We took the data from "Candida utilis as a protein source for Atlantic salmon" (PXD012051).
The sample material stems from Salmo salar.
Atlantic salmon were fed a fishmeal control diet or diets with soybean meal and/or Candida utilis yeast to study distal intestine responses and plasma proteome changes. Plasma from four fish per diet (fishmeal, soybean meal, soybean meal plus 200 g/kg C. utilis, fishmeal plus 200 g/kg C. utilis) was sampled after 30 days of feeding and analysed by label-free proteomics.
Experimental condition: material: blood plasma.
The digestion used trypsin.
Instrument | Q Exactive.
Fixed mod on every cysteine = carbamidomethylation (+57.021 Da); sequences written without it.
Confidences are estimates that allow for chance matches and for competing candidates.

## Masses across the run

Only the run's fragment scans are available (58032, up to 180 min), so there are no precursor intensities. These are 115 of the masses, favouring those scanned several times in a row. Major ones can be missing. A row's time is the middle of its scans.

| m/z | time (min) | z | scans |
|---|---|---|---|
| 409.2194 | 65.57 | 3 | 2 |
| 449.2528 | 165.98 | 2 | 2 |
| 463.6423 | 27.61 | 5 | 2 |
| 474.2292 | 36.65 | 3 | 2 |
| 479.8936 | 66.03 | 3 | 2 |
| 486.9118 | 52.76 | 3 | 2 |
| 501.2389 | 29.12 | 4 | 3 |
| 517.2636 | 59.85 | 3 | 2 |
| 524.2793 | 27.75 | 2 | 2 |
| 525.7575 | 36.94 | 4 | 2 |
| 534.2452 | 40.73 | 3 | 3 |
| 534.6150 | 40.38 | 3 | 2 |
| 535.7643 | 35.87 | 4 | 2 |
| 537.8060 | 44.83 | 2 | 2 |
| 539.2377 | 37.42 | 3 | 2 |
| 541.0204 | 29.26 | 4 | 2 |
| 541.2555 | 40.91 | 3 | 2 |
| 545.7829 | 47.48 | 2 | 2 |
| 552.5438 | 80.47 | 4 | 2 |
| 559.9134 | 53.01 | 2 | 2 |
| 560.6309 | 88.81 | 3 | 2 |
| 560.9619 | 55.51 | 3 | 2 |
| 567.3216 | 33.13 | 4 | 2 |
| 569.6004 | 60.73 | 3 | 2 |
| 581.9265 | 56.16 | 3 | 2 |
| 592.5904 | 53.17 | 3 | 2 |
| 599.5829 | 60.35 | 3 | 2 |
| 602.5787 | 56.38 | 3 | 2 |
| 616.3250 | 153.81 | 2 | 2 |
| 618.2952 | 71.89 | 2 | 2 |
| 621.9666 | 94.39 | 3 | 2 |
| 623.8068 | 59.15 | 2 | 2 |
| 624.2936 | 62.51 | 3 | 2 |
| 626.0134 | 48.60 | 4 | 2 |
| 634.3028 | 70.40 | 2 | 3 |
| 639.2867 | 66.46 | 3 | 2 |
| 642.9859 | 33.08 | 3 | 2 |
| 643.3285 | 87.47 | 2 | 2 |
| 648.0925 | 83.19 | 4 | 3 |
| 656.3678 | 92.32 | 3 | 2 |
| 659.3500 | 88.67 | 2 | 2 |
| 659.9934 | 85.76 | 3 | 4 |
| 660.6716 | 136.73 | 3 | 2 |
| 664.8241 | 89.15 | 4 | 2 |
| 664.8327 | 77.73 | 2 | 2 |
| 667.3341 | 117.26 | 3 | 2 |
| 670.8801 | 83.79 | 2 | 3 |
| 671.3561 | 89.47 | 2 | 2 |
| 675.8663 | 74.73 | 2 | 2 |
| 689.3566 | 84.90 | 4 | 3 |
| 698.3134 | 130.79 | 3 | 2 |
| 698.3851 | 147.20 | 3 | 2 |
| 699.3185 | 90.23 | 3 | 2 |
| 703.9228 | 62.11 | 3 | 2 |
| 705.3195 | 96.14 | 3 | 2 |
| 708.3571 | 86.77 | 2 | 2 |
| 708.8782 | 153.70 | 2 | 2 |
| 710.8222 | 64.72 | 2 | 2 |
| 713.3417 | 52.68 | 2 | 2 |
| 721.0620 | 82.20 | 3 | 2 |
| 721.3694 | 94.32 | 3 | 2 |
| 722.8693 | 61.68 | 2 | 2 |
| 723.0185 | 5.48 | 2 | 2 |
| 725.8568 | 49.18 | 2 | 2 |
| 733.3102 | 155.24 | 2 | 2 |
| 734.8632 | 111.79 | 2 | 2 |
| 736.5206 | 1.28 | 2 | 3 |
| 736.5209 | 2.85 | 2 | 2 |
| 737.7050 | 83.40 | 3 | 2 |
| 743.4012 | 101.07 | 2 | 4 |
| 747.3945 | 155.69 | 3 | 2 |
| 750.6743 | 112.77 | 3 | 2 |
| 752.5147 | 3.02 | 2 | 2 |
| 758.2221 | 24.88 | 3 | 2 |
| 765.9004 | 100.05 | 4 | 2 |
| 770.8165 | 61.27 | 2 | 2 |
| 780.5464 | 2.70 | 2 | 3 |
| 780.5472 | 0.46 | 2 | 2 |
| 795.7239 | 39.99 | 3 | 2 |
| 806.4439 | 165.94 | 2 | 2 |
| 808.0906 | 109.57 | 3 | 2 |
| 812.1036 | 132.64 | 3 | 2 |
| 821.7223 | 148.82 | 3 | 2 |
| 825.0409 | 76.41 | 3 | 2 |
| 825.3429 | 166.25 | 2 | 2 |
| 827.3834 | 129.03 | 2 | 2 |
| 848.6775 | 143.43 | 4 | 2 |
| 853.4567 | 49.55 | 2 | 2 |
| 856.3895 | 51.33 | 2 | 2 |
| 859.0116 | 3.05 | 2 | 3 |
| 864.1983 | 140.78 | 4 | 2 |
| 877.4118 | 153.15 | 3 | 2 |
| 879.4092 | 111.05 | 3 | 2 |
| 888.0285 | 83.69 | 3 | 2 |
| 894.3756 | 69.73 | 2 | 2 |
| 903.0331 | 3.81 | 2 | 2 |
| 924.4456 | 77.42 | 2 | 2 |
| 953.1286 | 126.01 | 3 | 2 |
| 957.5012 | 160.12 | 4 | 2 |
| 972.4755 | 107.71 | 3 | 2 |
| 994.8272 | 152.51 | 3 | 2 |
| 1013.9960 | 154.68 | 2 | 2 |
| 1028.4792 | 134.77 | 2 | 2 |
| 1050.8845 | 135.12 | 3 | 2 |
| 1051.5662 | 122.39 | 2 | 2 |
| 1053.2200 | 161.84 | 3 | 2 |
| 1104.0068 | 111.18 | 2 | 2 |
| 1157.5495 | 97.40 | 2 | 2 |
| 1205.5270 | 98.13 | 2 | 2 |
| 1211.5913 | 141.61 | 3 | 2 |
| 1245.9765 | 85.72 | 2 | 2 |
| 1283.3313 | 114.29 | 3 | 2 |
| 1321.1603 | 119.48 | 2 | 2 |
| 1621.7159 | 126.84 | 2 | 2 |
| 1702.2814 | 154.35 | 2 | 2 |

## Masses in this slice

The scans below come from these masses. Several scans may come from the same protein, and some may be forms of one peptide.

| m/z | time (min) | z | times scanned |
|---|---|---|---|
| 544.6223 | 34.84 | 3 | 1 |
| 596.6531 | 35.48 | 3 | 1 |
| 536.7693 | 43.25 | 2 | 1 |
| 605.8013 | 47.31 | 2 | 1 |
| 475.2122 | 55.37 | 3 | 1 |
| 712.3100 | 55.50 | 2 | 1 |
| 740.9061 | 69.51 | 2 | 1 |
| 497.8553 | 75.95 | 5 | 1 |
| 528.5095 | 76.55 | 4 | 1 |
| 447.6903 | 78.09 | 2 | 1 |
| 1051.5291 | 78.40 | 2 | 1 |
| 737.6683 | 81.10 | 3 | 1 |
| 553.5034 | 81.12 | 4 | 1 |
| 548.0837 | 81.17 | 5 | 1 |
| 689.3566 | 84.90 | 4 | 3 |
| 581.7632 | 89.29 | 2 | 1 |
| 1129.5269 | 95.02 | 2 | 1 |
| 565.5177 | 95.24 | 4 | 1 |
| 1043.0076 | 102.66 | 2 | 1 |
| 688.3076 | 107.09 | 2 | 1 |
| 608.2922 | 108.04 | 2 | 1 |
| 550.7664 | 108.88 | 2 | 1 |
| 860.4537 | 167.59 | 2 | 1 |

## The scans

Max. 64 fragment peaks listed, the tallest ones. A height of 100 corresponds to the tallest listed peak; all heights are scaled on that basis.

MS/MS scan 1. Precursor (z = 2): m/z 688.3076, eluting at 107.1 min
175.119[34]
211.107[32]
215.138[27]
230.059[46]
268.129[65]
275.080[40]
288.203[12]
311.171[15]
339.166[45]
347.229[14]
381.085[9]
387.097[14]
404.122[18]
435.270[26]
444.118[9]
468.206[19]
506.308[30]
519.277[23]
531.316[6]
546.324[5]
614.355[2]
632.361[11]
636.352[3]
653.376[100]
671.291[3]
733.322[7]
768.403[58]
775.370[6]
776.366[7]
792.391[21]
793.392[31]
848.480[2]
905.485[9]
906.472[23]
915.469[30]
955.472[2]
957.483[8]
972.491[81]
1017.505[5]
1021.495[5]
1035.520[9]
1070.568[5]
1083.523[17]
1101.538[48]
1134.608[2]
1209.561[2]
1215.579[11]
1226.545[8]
ID: CNEGFDFAFLR (prob. 0.99)
Source protein: Uncharacterized protein si:ch1073-126c3.2 (si:ch1073-126c3.2, A0A1S3SDM0)
Peak labels:
175.119[34] "y1"
211.107[32] "unassigned"
215.138[27] "unassigned"
230.059[46] "unassigned"
268.129[65] "unassigned"
275.080[40] "b2"
288.203[12] "y2"
311.171[15] "unassigned"
339.166[45] "unassigned"
347.229[14] "unassigned"
381.085[9] "unassigned"
387.097[14] "b3-NH3"
404.122[18] "b3"
435.270[26] "y3"
444.118[9] "b4-NH3"
468.206[19] "unassigned"
506.308[30] "y4"
519.277[23] "unassigned"
531.316[6] "unassigned"
546.324[5] "unassigned"
614.355[2] "unassigned"
632.361[11] "unassigned"
636.352[3] "y5-NH3"
653.376[100] "y5"
671.291[3] "unassigned"
733.322[7] "unassigned"
768.403[58] "y6"
775.370[6] "unassigned"
776.366[7] "unassigned"
792.391[21] "unassigned"
793.392[31] "unassigned"
848.480[2] "unassigned"
905.485[9] "unassigned"
906.472[23] "unassigned"
915.469[30] "y7"
955.472[2] "y8-NH3"
957.483[8] "unassigned"
972.491[81] "y8"
1017.505[5] "unassigned"
1021.495[5] "unassigned"
1035.520[9] "unassigned"
1070.568[5] "unassigned"
1083.523[17] "y9-H2O"
1101.538[48] "y9"
1134.608[2] "unassigned"
1209.561[2] "unassigned"
1215.579[11] "y10"
1226.545[8] "unassigned"

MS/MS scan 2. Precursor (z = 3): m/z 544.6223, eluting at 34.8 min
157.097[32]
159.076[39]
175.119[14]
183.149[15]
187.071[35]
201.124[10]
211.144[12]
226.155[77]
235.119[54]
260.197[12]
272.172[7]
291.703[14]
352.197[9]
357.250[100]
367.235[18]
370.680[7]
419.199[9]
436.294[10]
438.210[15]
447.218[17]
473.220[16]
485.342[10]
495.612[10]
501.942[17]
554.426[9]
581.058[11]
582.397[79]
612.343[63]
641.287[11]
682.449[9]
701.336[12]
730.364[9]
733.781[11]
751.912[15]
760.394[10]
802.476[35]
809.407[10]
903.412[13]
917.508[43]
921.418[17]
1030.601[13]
ID: EPHTHLDGYPKPLK (prob. 0.99)
Source protein: Hemopexin (hpxa, A0A1S3PQV6)
Peak labels:
157.097[32] "unassigned"
159.076[39] "unassigned"
175.119[14] "unassigned"
183.149[15] "unassigned"
187.071[35] "unassigned"
201.124[10] "unassigned"
211.144[12] "unassigned"
226.155[77] "unassigned"
235.119[54] "unassigned"
260.197[12] "y2"
272.172[7] "unassigned"
291.703[14] "y5++"
352.197[9] "internal THL"
357.250[100] "y3"
367.235[18] "unassigned"
370.680[7] "unassigned"
419.199[9] "unassigned"
436.294[10] "internal PKPL"
438.210[15] "unassigned"
447.218[17] "unassigned"
473.220[16] "unassigned"
485.342[10] "y4"
495.612[10] "unassigned"
501.942[17] "unassigned"
554.426[9] "unassigned"
581.058[11] "unassigned"
582.397[79] "y5"
612.343[63] "unassigned"
641.287[11] "unassigned"
682.449[9] "unassigned"
701.336[12] "internal PHTHLD"
730.364[9] "unassigned"
733.781[11] "unassigned"
751.912[15] "y13++"
760.394[10] "unassigned"
802.476[35] "y7"
809.407[10] "unassigned"
903.412[13] "unassigned"
917.508[43] "y8"
921.418[17] "unassigned"
1030.601[13] "y9"

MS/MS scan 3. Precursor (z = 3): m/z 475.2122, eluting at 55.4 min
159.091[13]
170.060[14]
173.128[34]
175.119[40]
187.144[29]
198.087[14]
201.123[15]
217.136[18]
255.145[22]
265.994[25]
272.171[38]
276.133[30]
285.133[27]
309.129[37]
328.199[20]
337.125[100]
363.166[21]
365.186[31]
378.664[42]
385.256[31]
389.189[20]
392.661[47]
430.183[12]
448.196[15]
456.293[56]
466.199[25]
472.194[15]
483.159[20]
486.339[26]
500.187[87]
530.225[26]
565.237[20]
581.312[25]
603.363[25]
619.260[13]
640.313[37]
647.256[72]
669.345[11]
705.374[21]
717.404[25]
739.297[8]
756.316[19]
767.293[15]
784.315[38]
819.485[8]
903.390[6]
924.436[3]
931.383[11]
ID: [+27.9949]-GNHYFHFQSMK (prob. 0.85)
Source protein: Hemopexin (hpxa, A0A1S3PQV6)
Peak labels:
159.091[13] "unassigned"
170.060[14] "unassigned"
173.128[34] "unassigned"
175.119[40] "unassigned"
187.144[29] "unassigned"
198.087[14] "unassigned"
201.123[15] "unassigned"
217.136[18] "unassigned"
255.145[22] "unassigned"
265.994[25] "unassigned"
272.171[38] "unassigned"
276.133[30] "internal FQ"
285.133[27] "internal FH"
309.129[37] "a3"
328.199[20] "unassigned"
337.125[100] "b3"
363.166[21] "internal FQS"
365.186[31] "y3"
378.664[42] "unassigned"
385.256[31] "unassigned"
389.189[20] "y6++"
392.661[47] "b6++"
430.183[12] "unassigned"
448.196[15] "internal HYF"
456.293[56] "unassigned"
466.199[25] "b7++"
472.194[15] "a4"
483.159[20] "b4-NH3"
486.339[26] "unassigned"
500.187[87] "b4"
530.225[26] "b8++"
565.237[20] "unassigned"
581.312[25] "unassigned"
603.363[25] "unassigned"
619.260[13] "a5"
640.313[37] "y5"
647.256[72] "b5"
669.345[11] "unassigned"
705.374[21] "unassigned"
717.404[25] "unassigned"
739.297[8] "unassigned"
756.316[19] "a6"
767.293[15] "b6-NH3"
784.315[38] "b6"
819.485[8] "unassigned"
903.390[6] "a7"
924.436[3] "y7"
931.383[11] "b7"

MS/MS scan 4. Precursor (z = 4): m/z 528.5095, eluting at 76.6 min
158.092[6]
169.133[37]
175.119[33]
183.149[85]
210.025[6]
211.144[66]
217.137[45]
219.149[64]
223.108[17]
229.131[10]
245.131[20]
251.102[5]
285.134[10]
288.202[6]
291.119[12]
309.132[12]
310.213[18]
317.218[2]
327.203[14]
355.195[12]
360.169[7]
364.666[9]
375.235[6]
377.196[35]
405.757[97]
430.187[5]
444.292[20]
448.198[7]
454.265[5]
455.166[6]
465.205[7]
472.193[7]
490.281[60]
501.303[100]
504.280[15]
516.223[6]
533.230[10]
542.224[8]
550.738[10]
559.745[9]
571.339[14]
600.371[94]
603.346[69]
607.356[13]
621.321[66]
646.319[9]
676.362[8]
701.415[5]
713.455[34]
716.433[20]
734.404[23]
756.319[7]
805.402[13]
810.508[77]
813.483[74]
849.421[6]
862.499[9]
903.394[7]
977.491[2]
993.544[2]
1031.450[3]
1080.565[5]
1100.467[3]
ID: GNHYFHFQSMKIMLMAR (prob. 0.99)
Source protein: Hemopexin (hpxa, A0A1S3PQV6)
Peak labels:
158.092[6] "y1-NH3"
169.133[37] "unassigned"
175.119[33] "y1"
183.149[85] "unassigned"
210.025[6] "unassigned"
211.144[66] "unassigned"
217.137[45] "unassigned"
219.149[64] "unassigned"
223.108[17] "unassigned"
229.131[10] "y2-NH3"
245.131[20] "unassigned"
251.102[5] "unassigned"
285.134[10] "unassigned"
288.202[6] "unassigned"
291.119[12] "b3-H2O"
309.132[12] "b3"
310.213[18] "unassigned"
317.218[2] "unassigned"
327.203[14] "unassigned"
355.195[12] "unassigned"
360.169[7] "y3-NH3"
364.666[9] "unassigned"
375.235[6] "unassigned"
377.196[35] "y3"
405.757[97] "unassigned"
430.187[5] "unassigned"
444.292[20] "unassigned"
448.198[7] "internal HYF"
454.265[5] "unassigned"
455.166[6] "b4-NH3"
465.205[7] "unassigned"
472.193[7] "b4"
490.281[60] "y4"
501.303[100] "unassigned"
504.280[15] "unassigned"
516.223[6] "b8++"
533.230[10] "unassigned"
542.224[8] "unassigned"
550.738[10] "b9-H2O++"
559.745[9] "b9++"
571.339[14] "unassigned"
600.371[94] "unassigned"
603.346[69] "unassigned"
607.356[13] "unassigned"
621.321[66] "y5"
646.319[9] "unassigned"
676.362[8] "unassigned"
701.415[5] "unassigned"
713.455[34] "unassigned"
716.433[20] "unassigned"
734.404[23] "y6"
756.319[7] "b6"
805.402[13] "unassigned"
810.508[77] "unassigned"
813.483[74] "unassigned"
849.421[6] "unassigned"
862.499[9] "y7"
903.394[7] "b7"
977.491[2] "unassigned"
993.544[2] "y8"
1031.450[3] "b8"
1080.565[5] "y9"
1100.467[3] "b9-H2O"
Likely also present: LMPIVETVR, charge 2, m/z 529.31; its peaks: b2 245.131, y3 375.235, y4 504.280, y5 603.346, y6 716.433, y7 813.483

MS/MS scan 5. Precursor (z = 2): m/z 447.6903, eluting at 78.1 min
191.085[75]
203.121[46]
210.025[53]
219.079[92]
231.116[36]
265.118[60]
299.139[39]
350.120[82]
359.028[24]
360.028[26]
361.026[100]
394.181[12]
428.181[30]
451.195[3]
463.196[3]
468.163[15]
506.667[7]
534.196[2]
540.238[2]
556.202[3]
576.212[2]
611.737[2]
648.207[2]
ID: unassigned

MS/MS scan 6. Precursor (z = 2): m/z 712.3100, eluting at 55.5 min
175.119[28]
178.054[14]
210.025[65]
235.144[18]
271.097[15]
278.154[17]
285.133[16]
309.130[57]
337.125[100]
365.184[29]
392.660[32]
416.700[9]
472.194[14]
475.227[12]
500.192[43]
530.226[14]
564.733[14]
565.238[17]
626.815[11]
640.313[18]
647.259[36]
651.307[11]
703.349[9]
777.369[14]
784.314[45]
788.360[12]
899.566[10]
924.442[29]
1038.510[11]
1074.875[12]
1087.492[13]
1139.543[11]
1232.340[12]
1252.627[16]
Same neutral mass as scan 3, in a different charge state and at about the same time. Shared peaks include that scan's b4, b5, b6, b6++, b8++, y3, y5 and y7.
ID: [+27.9949]-GNHYFHFQSMK (prob. 0.90)
Source protein: Hemopexin (hpxa, A0A1S3PQV6)
Peak labels:
175.119[28] "unassigned"
178.054[14] "unassigned"
210.025[65] "unassigned"
235.144[18] "unassigned"
271.097[15] "unassigned"
278.154[17] "y2"
285.133[16] "internal FH"
309.130[57] "a3"
337.125[100] "b3"
365.184[29] "y3"
392.660[32] "b6++"
416.700[9] "unassigned"
472.194[14] "a4"
475.227[12] "y4-H2O"
500.192[43] "b4"
530.226[14] "b8++"
564.733[14] "b9-H2O++"
565.238[17] "b9-NH3++"
626.815[11] "unassigned"
640.313[18] "y5"
647.259[36] "b5"
651.307[11] "unassigned"
703.349[9] "unassigned"
777.369[14] "y6"
784.314[45] "b6"
788.360[12] "unassigned"
899.566[10] "unassigned"
924.442[29] "y7"
1038.510[11] "unassigned"
1074.875[12] "unassigned"
1087.492[13] "y8"
1139.543[11] "unassigned"
1232.340[12] "unassigned"
1252.627[16] "unassigned"

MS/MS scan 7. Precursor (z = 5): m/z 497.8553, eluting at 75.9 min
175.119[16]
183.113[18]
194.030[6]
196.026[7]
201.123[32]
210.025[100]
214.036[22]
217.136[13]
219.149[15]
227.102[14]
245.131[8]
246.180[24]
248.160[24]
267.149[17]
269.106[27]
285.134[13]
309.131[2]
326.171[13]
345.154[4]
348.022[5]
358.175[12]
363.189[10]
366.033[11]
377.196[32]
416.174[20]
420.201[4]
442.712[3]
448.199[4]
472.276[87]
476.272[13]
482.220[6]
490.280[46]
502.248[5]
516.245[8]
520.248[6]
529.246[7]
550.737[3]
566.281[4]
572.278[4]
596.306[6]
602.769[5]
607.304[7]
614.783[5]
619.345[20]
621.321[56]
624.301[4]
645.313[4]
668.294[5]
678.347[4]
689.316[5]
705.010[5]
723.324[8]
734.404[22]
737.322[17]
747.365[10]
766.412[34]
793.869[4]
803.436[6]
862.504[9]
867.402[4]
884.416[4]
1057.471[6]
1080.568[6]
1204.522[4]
Against scan 4, this peptide measures about 374.23 Da heavier. Shared peaks include that scan's y1, y3, y4, y5, y6, y7 and y9.
ID: VFKGNHYFHFQSMKIMLMAR (prob. 0.90)
Source protein: Hemopexin (hpxa, A0A1S3PQV6)
Peak labels:
175.119[16] "y1"
183.113[18] "unassigned"
194.030[6] "unassigned"
196.026[7] "unassigned"
201.123[32] "unassigned"
210.025[100] "unassigned"
214.036[22] "unassigned"
217.136[13] "unassigned"
219.149[15] "a2"
227.102[14] "unassigned"
245.131[8] "unassigned"
246.180[24] "unassigned"
248.160[24] "unassigned"
267.149[17] "unassigned"
269.106[27] "unassigned"
285.134[13] "unassigned"
309.131[2] "internal GNH"
326.171[13] "unassigned"
345.154[4] "unassigned"
348.022[5] "unassigned"
358.175[12] "unassigned"
363.189[10] "unassigned"
366.033[11] "unassigned"
377.196[32] "y3"
416.174[20] "unassigned"
420.201[4] "unassigned"
442.712[3] "unassigned"
448.199[4] "internal HYF"
472.276[87] "unassigned"
476.272[13] "unassigned"
482.220[6] "unassigned"
490.280[46] "y4"
502.248[5] "unassigned"
516.245[8] "unassigned"
520.248[6] "unassigned"
529.246[7] "unassigned"
550.737[3] "unassigned"
566.281[4] "unassigned"
572.278[4] "unassigned"
596.306[6] "y10-NH3++"
602.769[5] "unassigned"
607.304[7] "unassigned"
614.783[5] "unassigned"
619.345[20] "unassigned"
621.321[56] "y5"
624.301[4] "unassigned"
645.313[4] "unassigned"
668.294[5] "unassigned"
678.347[4] "y11++"
689.316[5] "unassigned"
705.010[5] "unassigned"
723.324[8] "unassigned"
734.404[22] "y6"
737.322[17] "unassigned"
747.365[10] "b18+++"
766.412[34] "unassigned"
793.869[4] "unassigned"
803.436[6] "unassigned"
862.504[9] "y7"
867.402[4] "unassigned"
884.416[4] "unassigned"
1057.471[6] "unassigned"
1080.568[6] "y9"
1204.522[4] "unassigned"

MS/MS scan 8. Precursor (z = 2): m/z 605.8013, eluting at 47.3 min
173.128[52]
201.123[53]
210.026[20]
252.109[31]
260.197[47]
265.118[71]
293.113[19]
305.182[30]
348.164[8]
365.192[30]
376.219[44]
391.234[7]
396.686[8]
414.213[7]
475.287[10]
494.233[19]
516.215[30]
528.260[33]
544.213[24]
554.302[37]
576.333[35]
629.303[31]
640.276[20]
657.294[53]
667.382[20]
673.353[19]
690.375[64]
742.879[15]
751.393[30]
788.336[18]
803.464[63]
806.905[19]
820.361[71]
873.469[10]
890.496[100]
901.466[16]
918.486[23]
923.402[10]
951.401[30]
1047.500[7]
ID: YENHLYMIK (prob. 0.99)
Source protein: Hemopexin (hpxa, A0A1S3PQV6)
Peak labels:
173.128[52] "unassigned"
201.123[53] "unassigned"
210.026[20] "unassigned"
252.109[31] "unassigned"
260.197[47] "y2"
265.118[71] "a2"
293.113[19] "b2"
305.182[30] "unassigned"
348.164[8] "unassigned"
365.192[30] "internal NHL"
376.219[44] "unassigned"
391.234[7] "y3"
396.686[8] "unassigned"
414.213[7] "internal HLY"
475.287[10] "unassigned"
494.233[19] "internal ENHL"
516.215[30] "a4"
528.260[33] "unassigned"
544.213[24] "b4"
554.302[37] "y4"
576.333[35] "unassigned"
629.303[31] "a5"
640.276[20] "b5-NH3"
657.294[53] "b5"
667.382[20] "y5"
673.353[19] "unassigned"
690.375[64] "unassigned"
742.879[15] "unassigned"
751.393[30] "unassigned"
788.336[18] "unassigned"
803.464[63] "unassigned"
806.905[19] "unassigned"
820.361[71] "b6"
873.469[10] "unassigned"
890.496[100] "unassigned"
901.466[16] "y7-NH3"
918.486[23] "y7"
923.402[10] "a7"
951.401[30] "b7"
1047.500[7] "unassigned"

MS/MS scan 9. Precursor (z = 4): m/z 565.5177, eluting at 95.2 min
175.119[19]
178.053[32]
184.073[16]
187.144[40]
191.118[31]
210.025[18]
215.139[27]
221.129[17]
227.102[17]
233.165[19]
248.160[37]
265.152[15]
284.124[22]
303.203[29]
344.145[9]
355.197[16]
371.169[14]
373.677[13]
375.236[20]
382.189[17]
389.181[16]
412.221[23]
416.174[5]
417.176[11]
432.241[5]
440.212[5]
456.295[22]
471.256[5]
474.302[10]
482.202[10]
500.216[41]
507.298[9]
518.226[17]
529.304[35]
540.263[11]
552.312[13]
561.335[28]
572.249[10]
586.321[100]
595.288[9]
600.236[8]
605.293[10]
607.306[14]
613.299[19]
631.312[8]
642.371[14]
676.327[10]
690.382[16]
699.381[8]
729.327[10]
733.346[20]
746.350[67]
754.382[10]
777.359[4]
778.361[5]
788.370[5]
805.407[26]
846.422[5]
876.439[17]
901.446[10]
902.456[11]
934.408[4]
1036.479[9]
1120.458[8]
ID: EGTFTLFDKVDAGMCGPEGVK via the M+1 peak (prob. 0.90)
Source protein: Hemopexin (hpxa, A0A1S3PQV6)
Peak labels:
175.119[19] "unassigned"
178.053[32] "unassigned"
184.073[16] "unassigned"
187.144[40] "unassigned"
191.118[31] "unassigned"
210.025[18] "unassigned"
215.139[27] "unassigned"
221.129[17] "unassigned"
227.102[17] "unassigned"
233.165[19] "unassigned"
248.160[37] "unassigned"
265.152[15] "y5++"
284.124[22] "internal GPE"
303.203[29] "y3"
344.145[9] "unassigned"
355.197[16] "unassigned"
371.169[14] "unassigned"
373.677[13] "y7++"
375.236[20] "unassigned"
382.189[17] "unassigned"
389.181[16] "unassigned"
412.221[23] "unassigned"
416.174[5] "unassigned"
417.176[11] "b4-H2O"
432.241[5] "y4"
440.212[5] "unassigned"
456.295[22] "unassigned"
471.256[5] "unassigned"
474.302[10] "unassigned"
482.202[10] "unassigned"
500.216[41] "unassigned"
507.298[9] "unassigned"
518.226[17] "b5-H2O"
529.304[35] "y5"
540.263[11] "unassigned"
552.312[13] "unassigned"
561.335[28] "unassigned"
572.249[10] "unassigned"
586.321[100] "y6"
595.288[9] "unassigned"
600.236[8] "unassigned"
605.293[10] "unassigned"
607.306[14] "unassigned"
613.299[19] "unassigned"
631.312[8] "b6-H2O"
642.371[14] "unassigned"
676.327[10] "unassigned"
690.382[16] "unassigned"
699.381[8] "unassigned"
729.327[10] "y7-NH3"
733.346[20] "unassigned"
746.350[67] "y7"
754.382[10] "unassigned"
777.359[4] "unassigned"
778.361[5] "unassigned"
788.370[5] "unassigned"
805.407[26] "unassigned"
846.422[5] "unassigned"
876.439[17] "unassigned"
901.446[10] "unassigned"
902.456[11] "unassigned"
934.408[4] "y9"
1036.479[9] "y19++"
1120.458[8] "y11"

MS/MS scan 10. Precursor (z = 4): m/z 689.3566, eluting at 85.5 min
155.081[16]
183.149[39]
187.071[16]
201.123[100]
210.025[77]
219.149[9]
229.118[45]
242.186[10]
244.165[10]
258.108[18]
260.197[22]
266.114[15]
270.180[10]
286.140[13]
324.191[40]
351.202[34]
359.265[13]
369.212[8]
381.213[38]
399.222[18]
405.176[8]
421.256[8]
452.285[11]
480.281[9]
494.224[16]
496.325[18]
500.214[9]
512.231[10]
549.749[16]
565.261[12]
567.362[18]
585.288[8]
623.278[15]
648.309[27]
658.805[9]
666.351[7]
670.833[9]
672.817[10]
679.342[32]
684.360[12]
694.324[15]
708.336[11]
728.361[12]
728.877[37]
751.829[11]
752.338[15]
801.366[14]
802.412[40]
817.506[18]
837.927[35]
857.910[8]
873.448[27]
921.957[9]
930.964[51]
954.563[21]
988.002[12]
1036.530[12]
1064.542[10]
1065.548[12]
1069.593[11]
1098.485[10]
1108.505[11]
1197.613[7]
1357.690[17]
ID: EVLGVEGPIDAAFVCQDHHIAHVIK (prob. 0.99)
Source protein: Hemopexin (hpxa, A0A1S3PQV6)
Peak labels:
155.081[16] "internal GP"
183.149[39] "unassigned"
187.071[16] "internal EG"
201.123[100] "a2"
210.025[77] "unassigned"
219.149[9] "unassigned"
229.118[45] "b2"
242.186[10] "y2-H2O"
244.165[10] "unassigned"
258.108[18] "internal DAA"
260.197[22] "y2"
266.114[15] "unassigned"
270.180[10] "internal VLG"
286.140[13] "internal GVE"
324.191[40] "b3-H2O"
351.202[34] "unassigned"
359.265[13] "y3"
369.212[8] "unassigned"
381.213[38] "b4-H2O"
399.222[18] "b4"
405.176[8] "internal DAAF"
421.256[8] "internal IAHV"
452.285[11] "unassigned"
480.281[9] "b5-H2O"
494.224[16] "unassigned"
496.325[18] "y4"
500.214[9] "unassigned"
512.231[10] "unassigned"
549.749[16] "unassigned"
565.261[12] "unassigned"
567.362[18] "y5"
585.288[8] "unassigned"
623.278[15] "unassigned"
648.309[27] "unassigned"
658.805[9] "unassigned"
666.351[7] "b7-H2O"
670.833[9] "y11-NH3++"
672.817[10] "unassigned"
679.342[32] "y11++"
684.360[12] "b7"
694.324[15] "unassigned"
708.336[11] "unassigned"
728.361[12] "unassigned"
728.877[37] "y12++"
751.829[11] "unassigned"
752.338[15] "unassigned"
801.366[14] "unassigned"
802.412[40] "y13++"
817.506[18] "y7"
837.927[35] "y14++"
857.910[8] "unassigned"
873.448[27] "y15++"
921.957[9] "y16-H2O++"
930.964[51] "y16++"
954.563[21] "y8"
988.002[12] "unassigned"
1036.530[12] "unassigned"
1064.542[10] "y19++"
1065.548[12] "unassigned"
1069.593[11] "y9"
1098.485[10] "unassigned"
1108.505[11] "unassigned"
1197.613[7] "unassigned"
1357.690[17] "y11"

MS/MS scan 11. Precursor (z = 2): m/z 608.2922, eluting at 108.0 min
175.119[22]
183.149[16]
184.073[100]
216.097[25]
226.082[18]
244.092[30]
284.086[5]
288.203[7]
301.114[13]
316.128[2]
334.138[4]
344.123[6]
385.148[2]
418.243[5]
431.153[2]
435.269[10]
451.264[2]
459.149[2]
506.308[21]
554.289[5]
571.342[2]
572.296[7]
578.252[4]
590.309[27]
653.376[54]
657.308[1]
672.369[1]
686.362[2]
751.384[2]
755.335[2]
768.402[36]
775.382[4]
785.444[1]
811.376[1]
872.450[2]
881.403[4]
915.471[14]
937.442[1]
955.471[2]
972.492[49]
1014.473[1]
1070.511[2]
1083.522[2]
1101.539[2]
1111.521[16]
Relative to scan 1, the neutral mass is about 160.03 Da lighter. The peaks in common include scan 1's y2, y3, y4, y5, y6, y7, y8 and y9. Shifted by that mass: scan 1's b3 to 244.092 (b2 here).
ID: NEGFDFAFLR (prob. 0.99)
Source protein: Uncharacterized protein si:ch1073-126c3.2 (si:ch1073-126c3.2, A0A1S3SDM0)
Peak labels:
175.119[22] "y1"
183.149[16] "unassigned"
184.073[100] "unassigned"
216.097[25] "a2"
226.082[18] "b2-H2O"
244.092[30] "b2"
284.086[5] "b3-NH3"
288.203[7] "y2"
301.114[13] "b3"
316.128[2] "internal EGF-H2O"
334.138[4] "internal EGF"
344.123[6] "unassigned"
385.148[2] "unassigned"
418.243[5] "y3-NH3"
431.153[2] "b4-NH3"
435.269[10] "y3"
451.264[2] "unassigned"
459.149[2] "unassigned"
506.308[21] "y4"
554.289[5] "unassigned"
571.342[2] "unassigned"
572.296[7] "unassigned"
578.252[4] "unassigned"
590.309[27] "unassigned"
653.376[54] "y5"
657.308[1] "unassigned"
672.369[1] "unassigned"
686.362[2] "unassigned"
751.384[2] "unassigned"
755.335[2] "unassigned"
768.402[36] "y6"
775.382[4] "unassigned"
785.444[1] "unassigned"
811.376[1] "unassigned"
872.450[2] "unassigned"
881.403[4] "unassigned"
915.471[14] "y7"
937.442[1] "unassigned"
955.471[2] "y8-NH3"
972.492[49] "y8"
1014.473[1] "unassigned"
1070.511[2] "unassigned"
1083.522[2] "y9-H2O"
1101.539[2] "y9"
1111.521[16] "unassigned"

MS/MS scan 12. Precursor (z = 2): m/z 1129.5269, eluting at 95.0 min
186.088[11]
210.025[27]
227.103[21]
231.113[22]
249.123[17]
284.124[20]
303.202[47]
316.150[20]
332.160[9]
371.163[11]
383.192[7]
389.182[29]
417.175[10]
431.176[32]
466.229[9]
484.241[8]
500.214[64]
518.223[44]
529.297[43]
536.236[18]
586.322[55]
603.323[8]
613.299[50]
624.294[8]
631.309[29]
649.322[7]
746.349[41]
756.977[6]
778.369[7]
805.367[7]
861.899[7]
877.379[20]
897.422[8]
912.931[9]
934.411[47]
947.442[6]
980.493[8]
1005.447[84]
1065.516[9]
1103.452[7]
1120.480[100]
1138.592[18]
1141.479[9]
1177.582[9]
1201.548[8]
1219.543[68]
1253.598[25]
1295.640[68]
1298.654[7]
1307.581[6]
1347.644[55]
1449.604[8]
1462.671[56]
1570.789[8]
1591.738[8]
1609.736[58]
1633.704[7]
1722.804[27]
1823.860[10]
ID: EGTFTLFDKVDAGMCGPEGVK (prob. 0.99)
Source protein: Hemopexin (hpxa, A0A1S3PQV6)
Peak labels:
186.088[11] "unassigned"
210.025[27] "unassigned"
227.103[21] "internal PE"
231.113[22] "internal TF-H2O"
249.123[17] "internal TF"
284.124[20] "internal GPE"
303.202[47] "y3"
316.150[20] "unassigned"
332.160[9] "unassigned"
371.163[11] "unassigned"
383.192[7] "internal PEGV"
389.182[29] "unassigned"
417.175[10] "b4-H2O"
431.176[32] "unassigned"
466.229[9] "unassigned"
484.241[8] "unassigned"
500.214[64] "unassigned"
518.223[44] "b5-H2O"
529.297[43] "y5"
536.236[18] "b5"
586.322[55] "y6"
603.323[8] "unassigned"
613.299[50] "unassigned"
624.294[8] "unassigned"
631.309[29] "b6-H2O"
649.322[7] "b6"
746.349[41] "y7"
756.977[6] "unassigned"
778.369[7] "b7-H2O"
805.367[7] "y15++"
861.899[7] "y16++"
877.379[20] "y8"
897.422[8] "unassigned"
912.931[9] "unassigned"
934.411[47] "y9"
947.442[6] "unassigned"
980.493[8] "unassigned"
1005.447[84] "y10"
1065.516[9] "unassigned"
1103.452[7] "y11-NH3"
1120.480[100] "y11"
1138.592[18] "b10"
1141.479[9] "unassigned"
1177.582[9] "unassigned"
1201.548[8] "y12-H2O"
1219.543[68] "y12"
1253.598[25] "b11"
1295.640[68] "unassigned"
1298.654[7] "unassigned"
1307.581[6] "unassigned"
1347.644[55] "y13"
1449.604[8] "unassigned"
1462.671[56] "y14"
1570.789[8] "unassigned"
1591.738[8] "y15-H2O"
1609.736[58] "y15"
1633.704[7] "unassigned"
1722.804[27] "y16"
1823.860[10] "y17"

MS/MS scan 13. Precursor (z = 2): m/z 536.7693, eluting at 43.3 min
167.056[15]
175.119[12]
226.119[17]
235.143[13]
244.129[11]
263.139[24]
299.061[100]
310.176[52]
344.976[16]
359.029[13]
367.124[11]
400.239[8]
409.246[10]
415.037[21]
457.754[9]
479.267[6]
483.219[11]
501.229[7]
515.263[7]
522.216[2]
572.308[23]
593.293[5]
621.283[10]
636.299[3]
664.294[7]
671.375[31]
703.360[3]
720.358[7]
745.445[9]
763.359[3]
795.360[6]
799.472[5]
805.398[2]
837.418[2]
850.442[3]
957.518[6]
ID: [+43.0058]-DDKVYVYK (prob. 0.85)
Source protein: Hemopexin (hpxa, A0A1S3PQV6)
Peak labels:
167.056[15] "unassigned"
175.119[12] "unassigned"
226.119[17] "unassigned"
235.143[13] "unassigned"
244.129[11] "unassigned"
263.139[24] "unassigned"
299.061[100] "unassigned"
310.176[52] "y2"
344.976[16] "unassigned"
359.029[13] "unassigned"
367.124[11] "unassigned"
400.239[8] "y6++"
409.246[10] "y3"
415.037[21] "unassigned"
457.754[9] "y7++"
479.267[6] "unassigned"
483.219[11] "b4-H2O"
501.229[7] "b4"
515.263[7] "unassigned"
522.216[2] "unassigned"
572.308[23] "y4"
593.293[5] "unassigned"
621.283[10] "unassigned"
636.299[3] "a5"
664.294[7] "b5"
671.375[31] "y5"
703.360[3] "unassigned"
720.358[7] "unassigned"
745.445[9] "unassigned"
763.359[3] "b6"
795.360[6] "unassigned"
799.472[5] "y6"
805.398[2] "unassigned"
837.418[2] "unassigned"
850.442[3] "unassigned"
957.518[6] "unassigned"

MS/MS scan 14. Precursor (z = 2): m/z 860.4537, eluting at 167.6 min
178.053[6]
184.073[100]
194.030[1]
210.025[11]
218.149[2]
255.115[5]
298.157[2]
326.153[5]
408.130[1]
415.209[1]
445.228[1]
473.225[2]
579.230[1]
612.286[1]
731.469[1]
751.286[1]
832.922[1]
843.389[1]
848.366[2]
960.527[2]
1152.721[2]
ID: unknown

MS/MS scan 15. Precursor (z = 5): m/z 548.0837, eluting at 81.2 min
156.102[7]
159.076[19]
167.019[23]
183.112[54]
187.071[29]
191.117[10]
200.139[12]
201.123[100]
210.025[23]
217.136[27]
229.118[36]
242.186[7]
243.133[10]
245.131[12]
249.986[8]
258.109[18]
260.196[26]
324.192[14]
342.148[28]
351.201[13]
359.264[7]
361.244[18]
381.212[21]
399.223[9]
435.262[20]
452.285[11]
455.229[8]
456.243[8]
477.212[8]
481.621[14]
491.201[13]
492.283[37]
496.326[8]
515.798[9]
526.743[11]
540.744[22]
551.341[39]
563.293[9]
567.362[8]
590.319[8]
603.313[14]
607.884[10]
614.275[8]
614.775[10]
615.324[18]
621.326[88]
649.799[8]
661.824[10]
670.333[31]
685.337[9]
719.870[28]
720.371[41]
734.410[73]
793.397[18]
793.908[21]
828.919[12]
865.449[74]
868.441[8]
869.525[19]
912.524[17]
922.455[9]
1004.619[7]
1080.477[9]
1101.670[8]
Against scan 10, this peptide measures about 18.02 Da lighter. The peaks in common include scan 10's b2, b4, y2, y3, y4 and y5. Shifted by that mass, divided by the ion's charge: that scan's y11++ to 670.333, y12++ to 719.870, y13++ to 793.397, y14++ to 828.919.
ID: EVLGVEGPIDAAFVCQD[-18.0106]HHIAHVIK (prob. 0.80)
Source protein: Hemopexin (hpxa, A0A1S3PQV6), if the peptide is right
Peak labels:
156.102[7] "unassigned"
159.076[19] "unassigned"
167.019[23] "unassigned"
183.112[54] "unassigned"
187.071[29] "unassigned"
191.117[10] "unassigned"
200.139[12] "unassigned"
201.123[100] "a2"
210.025[23] "unassigned"
217.136[27] "unassigned"
229.118[36] "b2"
242.186[7] "y2-H2O"
243.133[10] "unassigned"
245.131[12] "unassigned"
249.986[8] "unassigned"
258.109[18] "internal DAA"
260.196[26] "y2"
324.192[14] "b3-H2O"
342.148[28] "unassigned"
351.201[13] "y9+++"
359.264[7] "y3"
361.244[18] "unassigned"
381.212[21] "b4-H2O"
399.223[9] "b4"
435.262[20] "unassigned"
452.285[11] "unassigned"
455.229[8] "unassigned"
456.243[8] "unassigned"
477.212[8] "unassigned"
481.621[14] "unassigned"
491.201[13] "unassigned"
492.283[37] "unassigned"
496.326[8] "y4"
515.798[9] "unassigned"
526.743[11] "unassigned"
540.744[22] "unassigned"
551.341[39] "unassigned"
563.293[9] "unassigned"
567.362[8] "y5"
590.319[8] "y10++"
603.313[14] "unassigned"
607.884[10] "unassigned"
614.275[8] "unassigned"
614.775[10] "unassigned"
615.324[18] "unassigned"
621.326[88] "unassigned"
649.799[8] "unassigned"
661.824[10] "y11-NH3++"
670.333[31] "y11++"
685.337[9] "unassigned"
719.870[28] "y12++"
720.371[41] "y12++ iso1"
734.410[73] "unassigned"
793.397[18] "y13++"
793.908[21] "unassigned"
828.919[12] "y14++"
865.449[74] "unassigned"
868.441[8] "unassigned"
869.525[19] "unassigned"
912.524[17] "unassigned"
922.455[9] "unassigned"
1004.619[7] "unassigned"
1080.477[9] "unassigned"
1101.670[8] "unassigned"

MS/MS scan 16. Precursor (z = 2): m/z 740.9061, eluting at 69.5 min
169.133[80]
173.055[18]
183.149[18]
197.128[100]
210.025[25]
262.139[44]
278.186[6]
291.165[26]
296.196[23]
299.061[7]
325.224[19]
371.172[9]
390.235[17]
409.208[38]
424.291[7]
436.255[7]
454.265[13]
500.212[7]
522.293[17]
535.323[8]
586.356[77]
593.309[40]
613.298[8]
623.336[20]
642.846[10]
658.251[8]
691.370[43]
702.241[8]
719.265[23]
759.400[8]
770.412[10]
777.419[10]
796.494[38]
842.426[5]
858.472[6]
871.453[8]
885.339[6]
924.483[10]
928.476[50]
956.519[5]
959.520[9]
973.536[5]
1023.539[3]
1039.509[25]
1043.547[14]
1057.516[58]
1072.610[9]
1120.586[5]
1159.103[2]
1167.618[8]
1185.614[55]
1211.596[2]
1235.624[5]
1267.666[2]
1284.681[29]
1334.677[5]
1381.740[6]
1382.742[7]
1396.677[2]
ID: VPVKEGTFTLFDK (prob. 0.99)
Source protein: Hemopexin (hpxa, A0A1S3PQV6)
Peak labels:
169.133[80] "a2"
173.055[18] "unassigned"
183.149[18] "unassigned"
197.128[100] "b2"
210.025[25] "unassigned"
262.139[44] "y2"
278.186[6] "b3-H2O"
291.165[26] "unassigned"
296.196[23] "b3"
299.061[7] "unassigned"
325.224[19] "internal PVK"
371.172[9] "unassigned"
390.235[17] "unassigned"
409.208[38] "y3"
424.291[7] "b4"
436.255[7] "unassigned"
454.265[13] "internal PVKE"
500.212[7] "unassigned"
522.293[17] "y4"
535.323[8] "b5-H2O"
586.356[77] "unassigned"
593.309[40] "y10++"
613.298[8] "unassigned"
623.336[20] "y5"
642.846[10] "y11++"
658.251[8] "unassigned"
691.370[43] "y12++"
702.241[8] "unassigned"
719.265[23] "unassigned"
759.400[8] "unassigned"
770.412[10] "y6"
777.419[10] "unassigned"
796.494[38] "unassigned"
842.426[5] "unassigned"
858.472[6] "b8"
871.453[8] "y7"
885.339[6] "unassigned"
924.483[10] "unassigned"
928.476[50] "y8"
956.519[5] "unassigned"
959.520[9] "b9"
973.536[5] "unassigned"
1023.539[3] "unassigned"
1039.509[25] "y9-H2O"
1043.547[14] "unassigned"
1057.516[58] "y9"
1072.610[9] "b10"
1120.586[5] "unassigned"
1159.103[2] "unassigned"
1167.618[8] "unassigned"
1185.614[55] "y10"
1211.596[2] "unassigned"
1235.624[5] "unassigned"
1267.666[2] "y11-NH3"
1284.681[29] "y11"
1334.677[5] "unassigned"
1381.740[6] "y12"
1382.742[7] "y12 iso1"
1396.677[2] "unassigned"

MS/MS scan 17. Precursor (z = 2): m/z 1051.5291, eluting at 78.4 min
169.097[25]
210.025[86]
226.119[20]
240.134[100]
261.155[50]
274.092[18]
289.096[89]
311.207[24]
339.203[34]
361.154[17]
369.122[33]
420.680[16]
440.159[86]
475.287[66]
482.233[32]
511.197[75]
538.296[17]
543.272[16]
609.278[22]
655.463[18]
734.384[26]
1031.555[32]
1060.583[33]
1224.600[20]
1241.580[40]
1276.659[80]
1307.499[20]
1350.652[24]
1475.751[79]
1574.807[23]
ID: QCPAAVAQSEGGLVCVTINK (prob. 0.90)
Source protein: Uncharacterized protein si:ch1073-126c3.2 (si:ch1073-126c3.2, A0A1S3SDM0)
Peak labels:
169.097[25] "internal PA"
210.025[86] "unassigned"
226.119[20] "unassigned"
240.134[100] "internal PAA"
261.155[50] "y2"
274.092[18] "unassigned"
289.096[89] "b2"
311.207[24] "unassigned"
339.203[34] "internal PAAV"
361.154[17] "internal CVT"
369.122[33] "b3-NH3"
420.680[16] "unassigned"
440.159[86] "b4-NH3"
475.287[66] "y4"
482.233[32] "unassigned"
511.197[75] "b5-NH3"
538.296[17] "internal PAAVAQ"
543.272[16] "unassigned"
609.278[22] "b6-H2O"
655.463[18] "unassigned"
734.384[26] "y6"
1031.555[32] "unassigned"
1060.583[33] "y10"
1224.600[20] "unassigned"
1241.580[40] "unassigned"
1276.659[80] "y12"
1307.499[20] "unassigned"
1350.652[24] "b14-H2O"
1475.751[79] "y14"
1574.807[23] "y15"

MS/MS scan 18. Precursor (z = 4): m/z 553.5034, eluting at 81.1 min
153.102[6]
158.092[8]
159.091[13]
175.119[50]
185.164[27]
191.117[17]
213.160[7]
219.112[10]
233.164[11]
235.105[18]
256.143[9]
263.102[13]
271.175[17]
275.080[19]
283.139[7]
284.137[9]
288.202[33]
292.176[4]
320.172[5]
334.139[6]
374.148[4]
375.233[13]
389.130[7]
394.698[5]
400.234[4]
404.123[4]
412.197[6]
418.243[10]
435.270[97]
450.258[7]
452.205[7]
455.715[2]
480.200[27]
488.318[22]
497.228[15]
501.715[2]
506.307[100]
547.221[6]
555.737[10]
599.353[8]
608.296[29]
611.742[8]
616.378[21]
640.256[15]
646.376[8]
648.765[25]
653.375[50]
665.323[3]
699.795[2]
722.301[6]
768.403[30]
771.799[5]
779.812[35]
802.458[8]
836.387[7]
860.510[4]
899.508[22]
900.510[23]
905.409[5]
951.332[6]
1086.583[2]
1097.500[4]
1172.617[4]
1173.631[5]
Relative to scan 1, the neutral mass is about 835.38 Da heavier. The peaks in common include that scan's y1, y2, y3, y4, y5 and y6.
ID: RYCKPMCNEGFDFAFLR (prob. 0.99)
Source protein: Uncharacterized protein si:ch1073-126c3.2 (si:ch1073-126c3.2, A0A1S3SDM0)
Peak labels:
153.102[6] "unassigned"
158.092[8] "y1-NH3"
159.091[13] "unassigned"
175.119[50] "y1"
185.164[27] "unassigned"
191.117[17] "internal FA-CO"
213.160[7] "unassigned"
219.112[10] "internal FA"
233.164[11] "unassigned"
235.105[18] "internal FD-CO"
256.143[9] "unassigned"
263.102[13] "internal FD"
271.175[17] "y2-NH3"
275.080[19] "internal CN"
283.139[7] "unassigned"
284.137[9] "unassigned"
288.202[33] "y2"
292.176[4] "a2"
320.172[5] "b2"
334.139[6] "internal EGF"
374.148[4] "unassigned"
375.233[13] "unassigned"
389.130[7] "internal PMC"
394.698[5] "unassigned"
400.234[4] "unassigned"
404.123[4] "internal CNE"
412.197[6] "unassigned"
418.243[10] "y3-NH3"
435.270[97] "y3"
450.258[7] "unassigned"
452.205[7] "a3"
455.715[2] "unassigned"
480.200[27] "b3"
488.318[22] "unassigned"
497.228[15] "unassigned"
501.715[2] "unassigned"
506.307[100] "y4"
547.221[6] "b8-NH3++"
555.737[10] "b8++"
599.353[8] "unassigned"
608.296[29] "b4"
611.742[8] "b9-NH3++"
616.378[21] "unassigned"
640.256[15] "b10-NH3++"
646.376[8] "unassigned"
648.765[25] "b10++"
653.375[50] "y5"
665.323[3] "unassigned"
699.795[2] "unassigned"
722.301[6] "b11++"
768.403[30] "y6"
771.799[5] "unassigned"
779.812[35] "b12++"
802.458[8] "unassigned"
836.387[7] "b6"
860.510[4] "unassigned"
899.508[22] "unassigned"
900.510[23] "unassigned"
905.409[5] "unassigned"
951.332[6] "unassigned"
1086.583[2] "unassigned"
1097.500[4] "unassigned"
1172.617[4] "unassigned"
1173.631[5] "unassigned"
Likely also present: IVGGCVSKPHSWPWQISLR, charge 4, m/z 552.54; its peaks: b2 213.160, y3 375.233, y4 488.318, y5 616.378, y6 802.458, y7 899.508, y9 1172.617

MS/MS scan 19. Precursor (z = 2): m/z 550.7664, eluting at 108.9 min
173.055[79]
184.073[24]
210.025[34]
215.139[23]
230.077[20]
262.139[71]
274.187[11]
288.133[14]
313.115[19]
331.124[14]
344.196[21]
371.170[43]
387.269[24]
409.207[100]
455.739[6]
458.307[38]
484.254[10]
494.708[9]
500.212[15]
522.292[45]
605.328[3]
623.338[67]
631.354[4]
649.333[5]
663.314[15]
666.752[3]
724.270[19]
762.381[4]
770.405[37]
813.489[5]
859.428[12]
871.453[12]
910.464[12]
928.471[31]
Relative to scan 16, the neutral mass is about 380.28 Da lighter. The peaks in common include that scan's y2, y3, y4, y5, y6, y7 and y8.
ID: [+43.0058]-EGTFTLFDK (prob. 0.90)
Source protein: Hemopexin (hpxa, A0A1S3PQV6)
Peak labels:
173.055[79] "b1"
184.073[24] "unassigned"
210.025[34] "unassigned"
215.139[23] "internal TL"
230.077[20] "b2"
262.139[71] "y2"
274.187[11] "unassigned"
288.133[14] "unassigned"
313.115[19] "b3-H2O"
331.124[14] "b3"
344.196[21] "unassigned"
371.170[43] "unassigned"
387.269[24] "unassigned"
409.207[100] "y3"
455.739[6] "y8-H2O++"
458.307[38] "unassigned"
484.254[10] "unassigned"
494.708[9] "unassigned"
500.212[15] "unassigned"
522.292[45] "y4"
605.328[3] "y5-H2O"
623.338[67] "y5"
631.354[4] "unassigned"
649.333[5] "unassigned"
663.314[15] "unassigned"
666.752[3] "unassigned"
724.270[19] "unassigned"
762.381[4] "unassigned"
770.405[37] "y6"
813.489[5] "unassigned"
859.428[12] "unassigned"
871.453[12] "y7"
910.464[12] "y8-H2O"
928.471[31] "y8"

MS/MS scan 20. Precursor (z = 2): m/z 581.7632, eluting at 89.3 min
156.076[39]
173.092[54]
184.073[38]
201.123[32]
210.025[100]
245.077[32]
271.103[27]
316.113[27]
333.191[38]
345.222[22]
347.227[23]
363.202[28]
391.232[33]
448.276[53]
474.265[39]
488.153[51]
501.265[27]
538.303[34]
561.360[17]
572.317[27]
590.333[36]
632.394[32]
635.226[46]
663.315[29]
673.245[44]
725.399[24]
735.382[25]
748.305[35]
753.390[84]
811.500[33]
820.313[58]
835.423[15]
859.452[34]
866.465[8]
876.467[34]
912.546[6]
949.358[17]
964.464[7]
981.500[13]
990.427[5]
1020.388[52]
ID: TALELFGCDH (prob. 0.99)
Source protein: Hemopexin (hpxa, A0A1S3PQV6)
Peak labels:
156.076[39] "y1"
173.092[54] "b2"
184.073[38] "unassigned"
201.123[32] "unassigned"
210.025[100] "unassigned"
245.077[32] "unassigned"
271.103[27] "y2"
316.113[27] "unassigned"
333.191[38] "unassigned"
345.222[22] "unassigned"
347.227[23] "unassigned"
363.202[28] "unassigned"
391.232[33] "unassigned"
448.276[53] "unassigned"
474.265[39] "unassigned"
488.153[51] "y4"
501.265[27] "unassigned"
538.303[34] "unassigned"
561.360[17] "unassigned"
572.317[27] "unassigned"
590.333[36] "unassigned"
632.394[32] "unassigned"
635.226[46] "y5"
663.315[29] "unassigned"
673.245[44] "unassigned"
725.399[24] "unassigned"
735.382[25] "unassigned"
748.305[35] "y6"
753.390[84] "unassigned"
811.500[33] "unassigned"
820.313[58] "unassigned"
835.423[15] "unassigned"
859.452[34] "unassigned"
866.465[8] "unassigned"
876.467[34] "unassigned"
912.546[6] "unassigned"
949.358[17] "unassigned"
964.464[7] "unassigned"
981.500[13] "unassigned"
990.427[5] "y8"
1020.388[52] "unassigned"

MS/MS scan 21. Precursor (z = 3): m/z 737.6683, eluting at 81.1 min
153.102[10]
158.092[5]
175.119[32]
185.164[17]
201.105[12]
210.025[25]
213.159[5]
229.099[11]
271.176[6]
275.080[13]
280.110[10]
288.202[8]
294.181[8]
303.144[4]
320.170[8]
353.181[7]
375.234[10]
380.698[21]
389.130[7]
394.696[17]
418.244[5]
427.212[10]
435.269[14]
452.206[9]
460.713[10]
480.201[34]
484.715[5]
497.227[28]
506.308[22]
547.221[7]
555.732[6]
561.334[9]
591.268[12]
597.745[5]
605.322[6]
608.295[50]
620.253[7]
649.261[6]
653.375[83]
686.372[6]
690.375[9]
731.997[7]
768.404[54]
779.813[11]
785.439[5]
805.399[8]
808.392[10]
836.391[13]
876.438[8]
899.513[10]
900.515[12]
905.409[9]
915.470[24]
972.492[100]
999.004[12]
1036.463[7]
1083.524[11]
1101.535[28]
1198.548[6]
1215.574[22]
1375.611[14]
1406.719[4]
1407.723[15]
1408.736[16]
The same neutral mass as scan 18, in a different charge state and at about the same time. The peaks in common include scan 18's b8++, b12++, y1, y2, y3, y4, y5 and y6.
ID: RYCKPMCNEGFDFAFLR (prob. 0.99)
Source protein: Uncharacterized protein si:ch1073-126c3.2 (si:ch1073-126c3.2, A0A1S3SDM0)
Peak labels:
153.102[10] "unassigned"
158.092[5] "y1-NH3"
175.119[32] "y1"
185.164[17] "unassigned"
201.105[12] "internal PM-CO"
210.025[25] "unassigned"
213.159[5] "unassigned"
229.099[11] "internal PM"
271.176[6] "y2-NH3"
275.080[13] "internal CN"
280.110[10] "unassigned"
288.202[8] "y2"
294.181[8] "unassigned"
303.144[4] "b2-NH3"
320.170[8] "b2"
353.181[7] "b5++"
375.234[10] "unassigned"
380.698[21] "unassigned"
389.130[7] "internal PMC"
394.696[17] "unassigned"
418.244[5] "y3-NH3"
427.212[10] "unassigned"
435.269[14] "y3"
452.206[9] "a3"
460.713[10] "unassigned"
480.201[34] "b3"
484.715[5] "unassigned"
497.227[28] "unassigned"
506.308[22] "y4"
547.221[7] "b8-NH3++"
555.732[6] "b8++"
561.334[9] "unassigned"
591.268[12] "b4-NH3"
597.745[5] "unassigned"
605.322[6] "unassigned"
608.295[50] "b4"
620.253[7] "b9++"
649.261[6] "unassigned"
653.375[83] "y5"
686.372[6] "unassigned"
690.375[9] "unassigned"
731.997[7] "parent-NH3+++"
768.404[54] "y6"
779.813[11] "b12++"
785.439[5] "unassigned"
805.399[8] "unassigned"
808.392[10] "a6"
836.391[13] "b6"
876.438[8] "unassigned"
899.513[10] "unassigned"
900.515[12] "unassigned"
905.409[9] "unassigned"
915.470[24] "y7"
972.492[100] "y8"
999.004[12] "unassigned"
1036.463[7] "unassigned"
1083.524[11] "y9-H2O"
1101.535[28] "y9"
1198.548[6] "y10-NH3"
1215.574[22] "y10"
1375.611[14] "y11"
1406.719[4] "unassigned"
1407.723[15] "unassigned"
1408.736[16] "unassigned"

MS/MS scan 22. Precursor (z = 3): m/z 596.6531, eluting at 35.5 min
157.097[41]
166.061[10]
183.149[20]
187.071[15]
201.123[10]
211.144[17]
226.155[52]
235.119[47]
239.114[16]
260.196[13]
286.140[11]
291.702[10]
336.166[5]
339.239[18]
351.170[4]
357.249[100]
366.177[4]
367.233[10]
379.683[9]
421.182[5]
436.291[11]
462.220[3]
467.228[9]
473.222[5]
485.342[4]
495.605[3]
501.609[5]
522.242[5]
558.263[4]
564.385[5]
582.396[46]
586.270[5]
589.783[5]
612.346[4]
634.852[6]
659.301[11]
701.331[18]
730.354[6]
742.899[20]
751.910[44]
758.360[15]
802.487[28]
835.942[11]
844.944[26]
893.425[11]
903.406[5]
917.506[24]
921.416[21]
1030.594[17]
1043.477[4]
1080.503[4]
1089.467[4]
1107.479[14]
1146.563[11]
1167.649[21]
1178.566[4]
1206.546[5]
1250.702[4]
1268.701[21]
Against scan 2, this peptide measures about 156.09 Da heavier. Shared peaks include scan 2's y3, y4, y5, y5++, y7, y8, y9 and y13++.
ID: VGEPHTHLDGYPKPLK (prob. 0.99)
Source protein: Hemopexin (hpxa, A0A1S3PQV6)
Peak labels:
157.097[41] "b2"
166.061[10] "unassigned"
183.149[20] "internal PL-CO"
187.071[15] "internal GE"
201.123[10] "unassigned"
211.144[17] "internal PL"
226.155[52] "internal PK"
235.119[47] "internal PH"
239.114[16] "internal HT"
260.196[13] "y2"
286.140[11] "b3"
291.702[10] "y5++"
336.166[5] "internal PHT"
339.239[18] "y3-H2O"
351.170[4] "unassigned"
357.249[100] "y3"
366.177[4] "internal HLD"
367.233[10] "unassigned"
379.683[9] "b7++"
421.182[5] "internal GEPH"
436.291[11] "internal PKPL"
462.220[3] "unassigned"
467.228[9] "internal THLD"
473.222[5] "internal PHTH"
485.342[4] "y4"
495.605[3] "unassigned"
501.609[5] "y13+++"
522.242[5] "b10++"
558.263[4] "unassigned"
564.385[5] "unassigned"
582.396[46] "y5"
586.270[5] "unassigned"
589.783[5] "unassigned"
612.346[4] "unassigned"
634.852[6] "y11++"
659.301[11] "unassigned"
701.331[18] "internal PHTHLD"
730.354[6] "unassigned"
742.899[20] "y13-H2O++"
751.910[44] "y13++"
758.360[15] "b7"
802.487[28] "y7"
835.942[11] "y15-H2O++"
844.944[26] "y15++"
893.425[11] "unassigned"
903.406[5] "unassigned"
917.506[24] "y8"
921.416[21] "unassigned"
1030.594[17] "y9"
1043.477[4] "b10"
1080.503[4] "unassigned"
1089.467[4] "unassigned"
1107.479[14] "unassigned"
1146.563[11] "unassigned"
1167.649[21] "y10"
1178.566[4] "unassigned"
1206.546[5] "b11"
1250.702[4] "y11-H2O"
1268.701[21] "y11"

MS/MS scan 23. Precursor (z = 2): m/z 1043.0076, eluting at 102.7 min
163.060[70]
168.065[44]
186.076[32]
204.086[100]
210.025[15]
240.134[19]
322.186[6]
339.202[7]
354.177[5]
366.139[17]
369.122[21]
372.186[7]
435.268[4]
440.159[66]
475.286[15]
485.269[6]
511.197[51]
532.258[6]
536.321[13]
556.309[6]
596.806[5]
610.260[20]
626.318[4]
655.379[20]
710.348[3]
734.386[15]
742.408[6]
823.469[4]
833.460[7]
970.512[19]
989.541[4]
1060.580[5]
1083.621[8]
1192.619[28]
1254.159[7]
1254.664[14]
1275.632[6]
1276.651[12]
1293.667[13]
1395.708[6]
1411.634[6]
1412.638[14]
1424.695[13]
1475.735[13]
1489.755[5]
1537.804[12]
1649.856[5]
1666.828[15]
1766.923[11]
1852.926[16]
Relative to scan 17, this peptide measures about 17.04 Da lighter. Shared peaks include scan 17's y4, y6, y10 and y12.
ID: [-17.0265]-QCPAAVAQSEGGLVCVTINK (prob. 0.90)
Source protein: Uncharacterized protein si:ch1073-126c3.2 (si:ch1073-126c3.2, A0A1S3SDM0)
Peak labels:
163.060[70] "unassigned"
168.065[44] "unassigned"
186.076[32] "unassigned"
204.086[100] "unassigned"
210.025[15] "unassigned"
240.134[19] "internal PAA"
322.186[6] "unassigned"
339.202[7] "internal PAAV"
354.177[5] "unassigned"
366.139[17] "unassigned"
369.122[21] "b3"
372.186[7] "unassigned"
435.268[4] "unassigned"
440.159[66] "b4"
475.286[15] "y4"
485.269[6] "unassigned"
511.197[51] "b5"
532.258[6] "unassigned"
536.321[13] "unassigned"
556.309[6] "unassigned"
596.806[5] "unassigned"
610.260[20] "b6"
626.318[4] "unassigned"
655.379[20] "unassigned"
710.348[3] "unassigned"
734.386[15] "y6"
742.408[6] "unassigned"
823.469[4] "unassigned"
833.460[7] "y7"
970.512[19] "unassigned"
989.541[4] "unassigned"
1060.580[5] "y10"
1083.621[8] "unassigned"
1192.619[28] "unassigned"
1254.159[7] "unassigned"
1254.664[14] "unassigned"
1275.632[6] "unassigned"
1276.651[12] "y12"
1293.667[13] "unassigned"
1395.708[6] "unassigned"
1411.634[6] "unassigned"
1412.638[14] "unassigned"
1424.695[13] "unassigned"
1475.735[13] "unassigned"
1489.755[5] "unassigned"
1537.804[12] "unassigned"
1649.856[5] "unassigned"
1666.828[15] "unassigned"
1766.923[11] "unassigned"
1852.926[16] "unassigned"

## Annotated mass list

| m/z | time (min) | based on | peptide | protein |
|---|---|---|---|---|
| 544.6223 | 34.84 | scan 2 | EPHTHLDGYPKPLK | hpxa |
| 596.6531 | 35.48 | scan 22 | VGEPHTHLDGYPKPLK | hpxa |
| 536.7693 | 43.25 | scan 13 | [+43.0058]-DDKVYVYK | hpxa |
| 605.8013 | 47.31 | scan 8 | YENHLYMIK | hpxa |
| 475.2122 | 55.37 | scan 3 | [+27.9949]-GNHYFHFQSMK | hpxa |
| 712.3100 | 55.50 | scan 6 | [+27.9949]-GNHYFHFQSMK | hpxa |
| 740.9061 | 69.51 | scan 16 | VPVKEGTFTLFDK | hpxa |
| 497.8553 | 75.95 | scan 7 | VFKGNHYFHFQSMKIMLMAR | hpxa |
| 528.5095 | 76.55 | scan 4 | GNHYFHFQSMKIMLMAR | hpxa |
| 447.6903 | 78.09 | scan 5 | unlabelled | - |
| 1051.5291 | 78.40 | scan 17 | QCPAAVAQSEGGLVCVTINK | Uncharacterized protein si:ch1073-126c3.2 (A0A1S3SDM0) |
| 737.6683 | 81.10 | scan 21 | RYCKPMCNEGFDFAFLR | Uncharacterized protein si:ch1073-126c3.2 (A0A1S3SDM0) |
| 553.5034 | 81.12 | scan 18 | RYCKPMCNEGFDFAFLR | Uncharacterized protein si:ch1073-126c3.2 (A0A1S3SDM0) |
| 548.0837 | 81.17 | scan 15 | EVLGVEGPIDAAFVCQD[-18.0106]HHIAHVIK (uncertain) | hpxa, if the peptide is right |
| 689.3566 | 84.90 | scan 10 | EVLGVEGPIDAAFVCQDHHIAHVIK | hpxa |
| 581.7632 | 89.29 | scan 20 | TALELFGCDH | hpxa |
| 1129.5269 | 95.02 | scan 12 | EGTFTLFDKVDAGMCGPEGVK | hpxa |
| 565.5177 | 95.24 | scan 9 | EGTFTLFDKVDAGMCGPEGVK via the M+1 peak | hpxa |
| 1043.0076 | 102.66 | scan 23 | [-17.0265]-QCPAAVAQSEGGLVCVTINK | Uncharacterized protein si:ch1073-126c3.2 (A0A1S3SDM0) |
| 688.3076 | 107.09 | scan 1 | CNEGFDFAFLR | Uncharacterized protein si:ch1073-126c3.2 (A0A1S3SDM0) |
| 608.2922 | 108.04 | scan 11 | NEGFDFAFLR | Uncharacterized protein si:ch1073-126c3.2 (A0A1S3SDM0) |
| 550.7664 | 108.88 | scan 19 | [+43.0058]-EGTFTLFDK | hpxa |
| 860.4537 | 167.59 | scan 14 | unlabelled | - |

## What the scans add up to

- Scans 1, 11, 17, 18, 21 and 23: 4 peptides of Uncharacterized protein si:ch1073-126c3.2 (si:ch1073-126c3.2, A0A1S3SDM0). These scans cover residues 97-116 and 118-134 of its 220 residues.
- Scans 2, 3, 4, 6, 7, 8, 9, 10, 12, 13, 16, 19, 20 and 22: 12 peptides of Hemopexin (hpxa, A0A1S3PQV6). These scans cover residues 315-372, 387-431 and 439-448 of its 448 residues. Scan 15 may belong here too.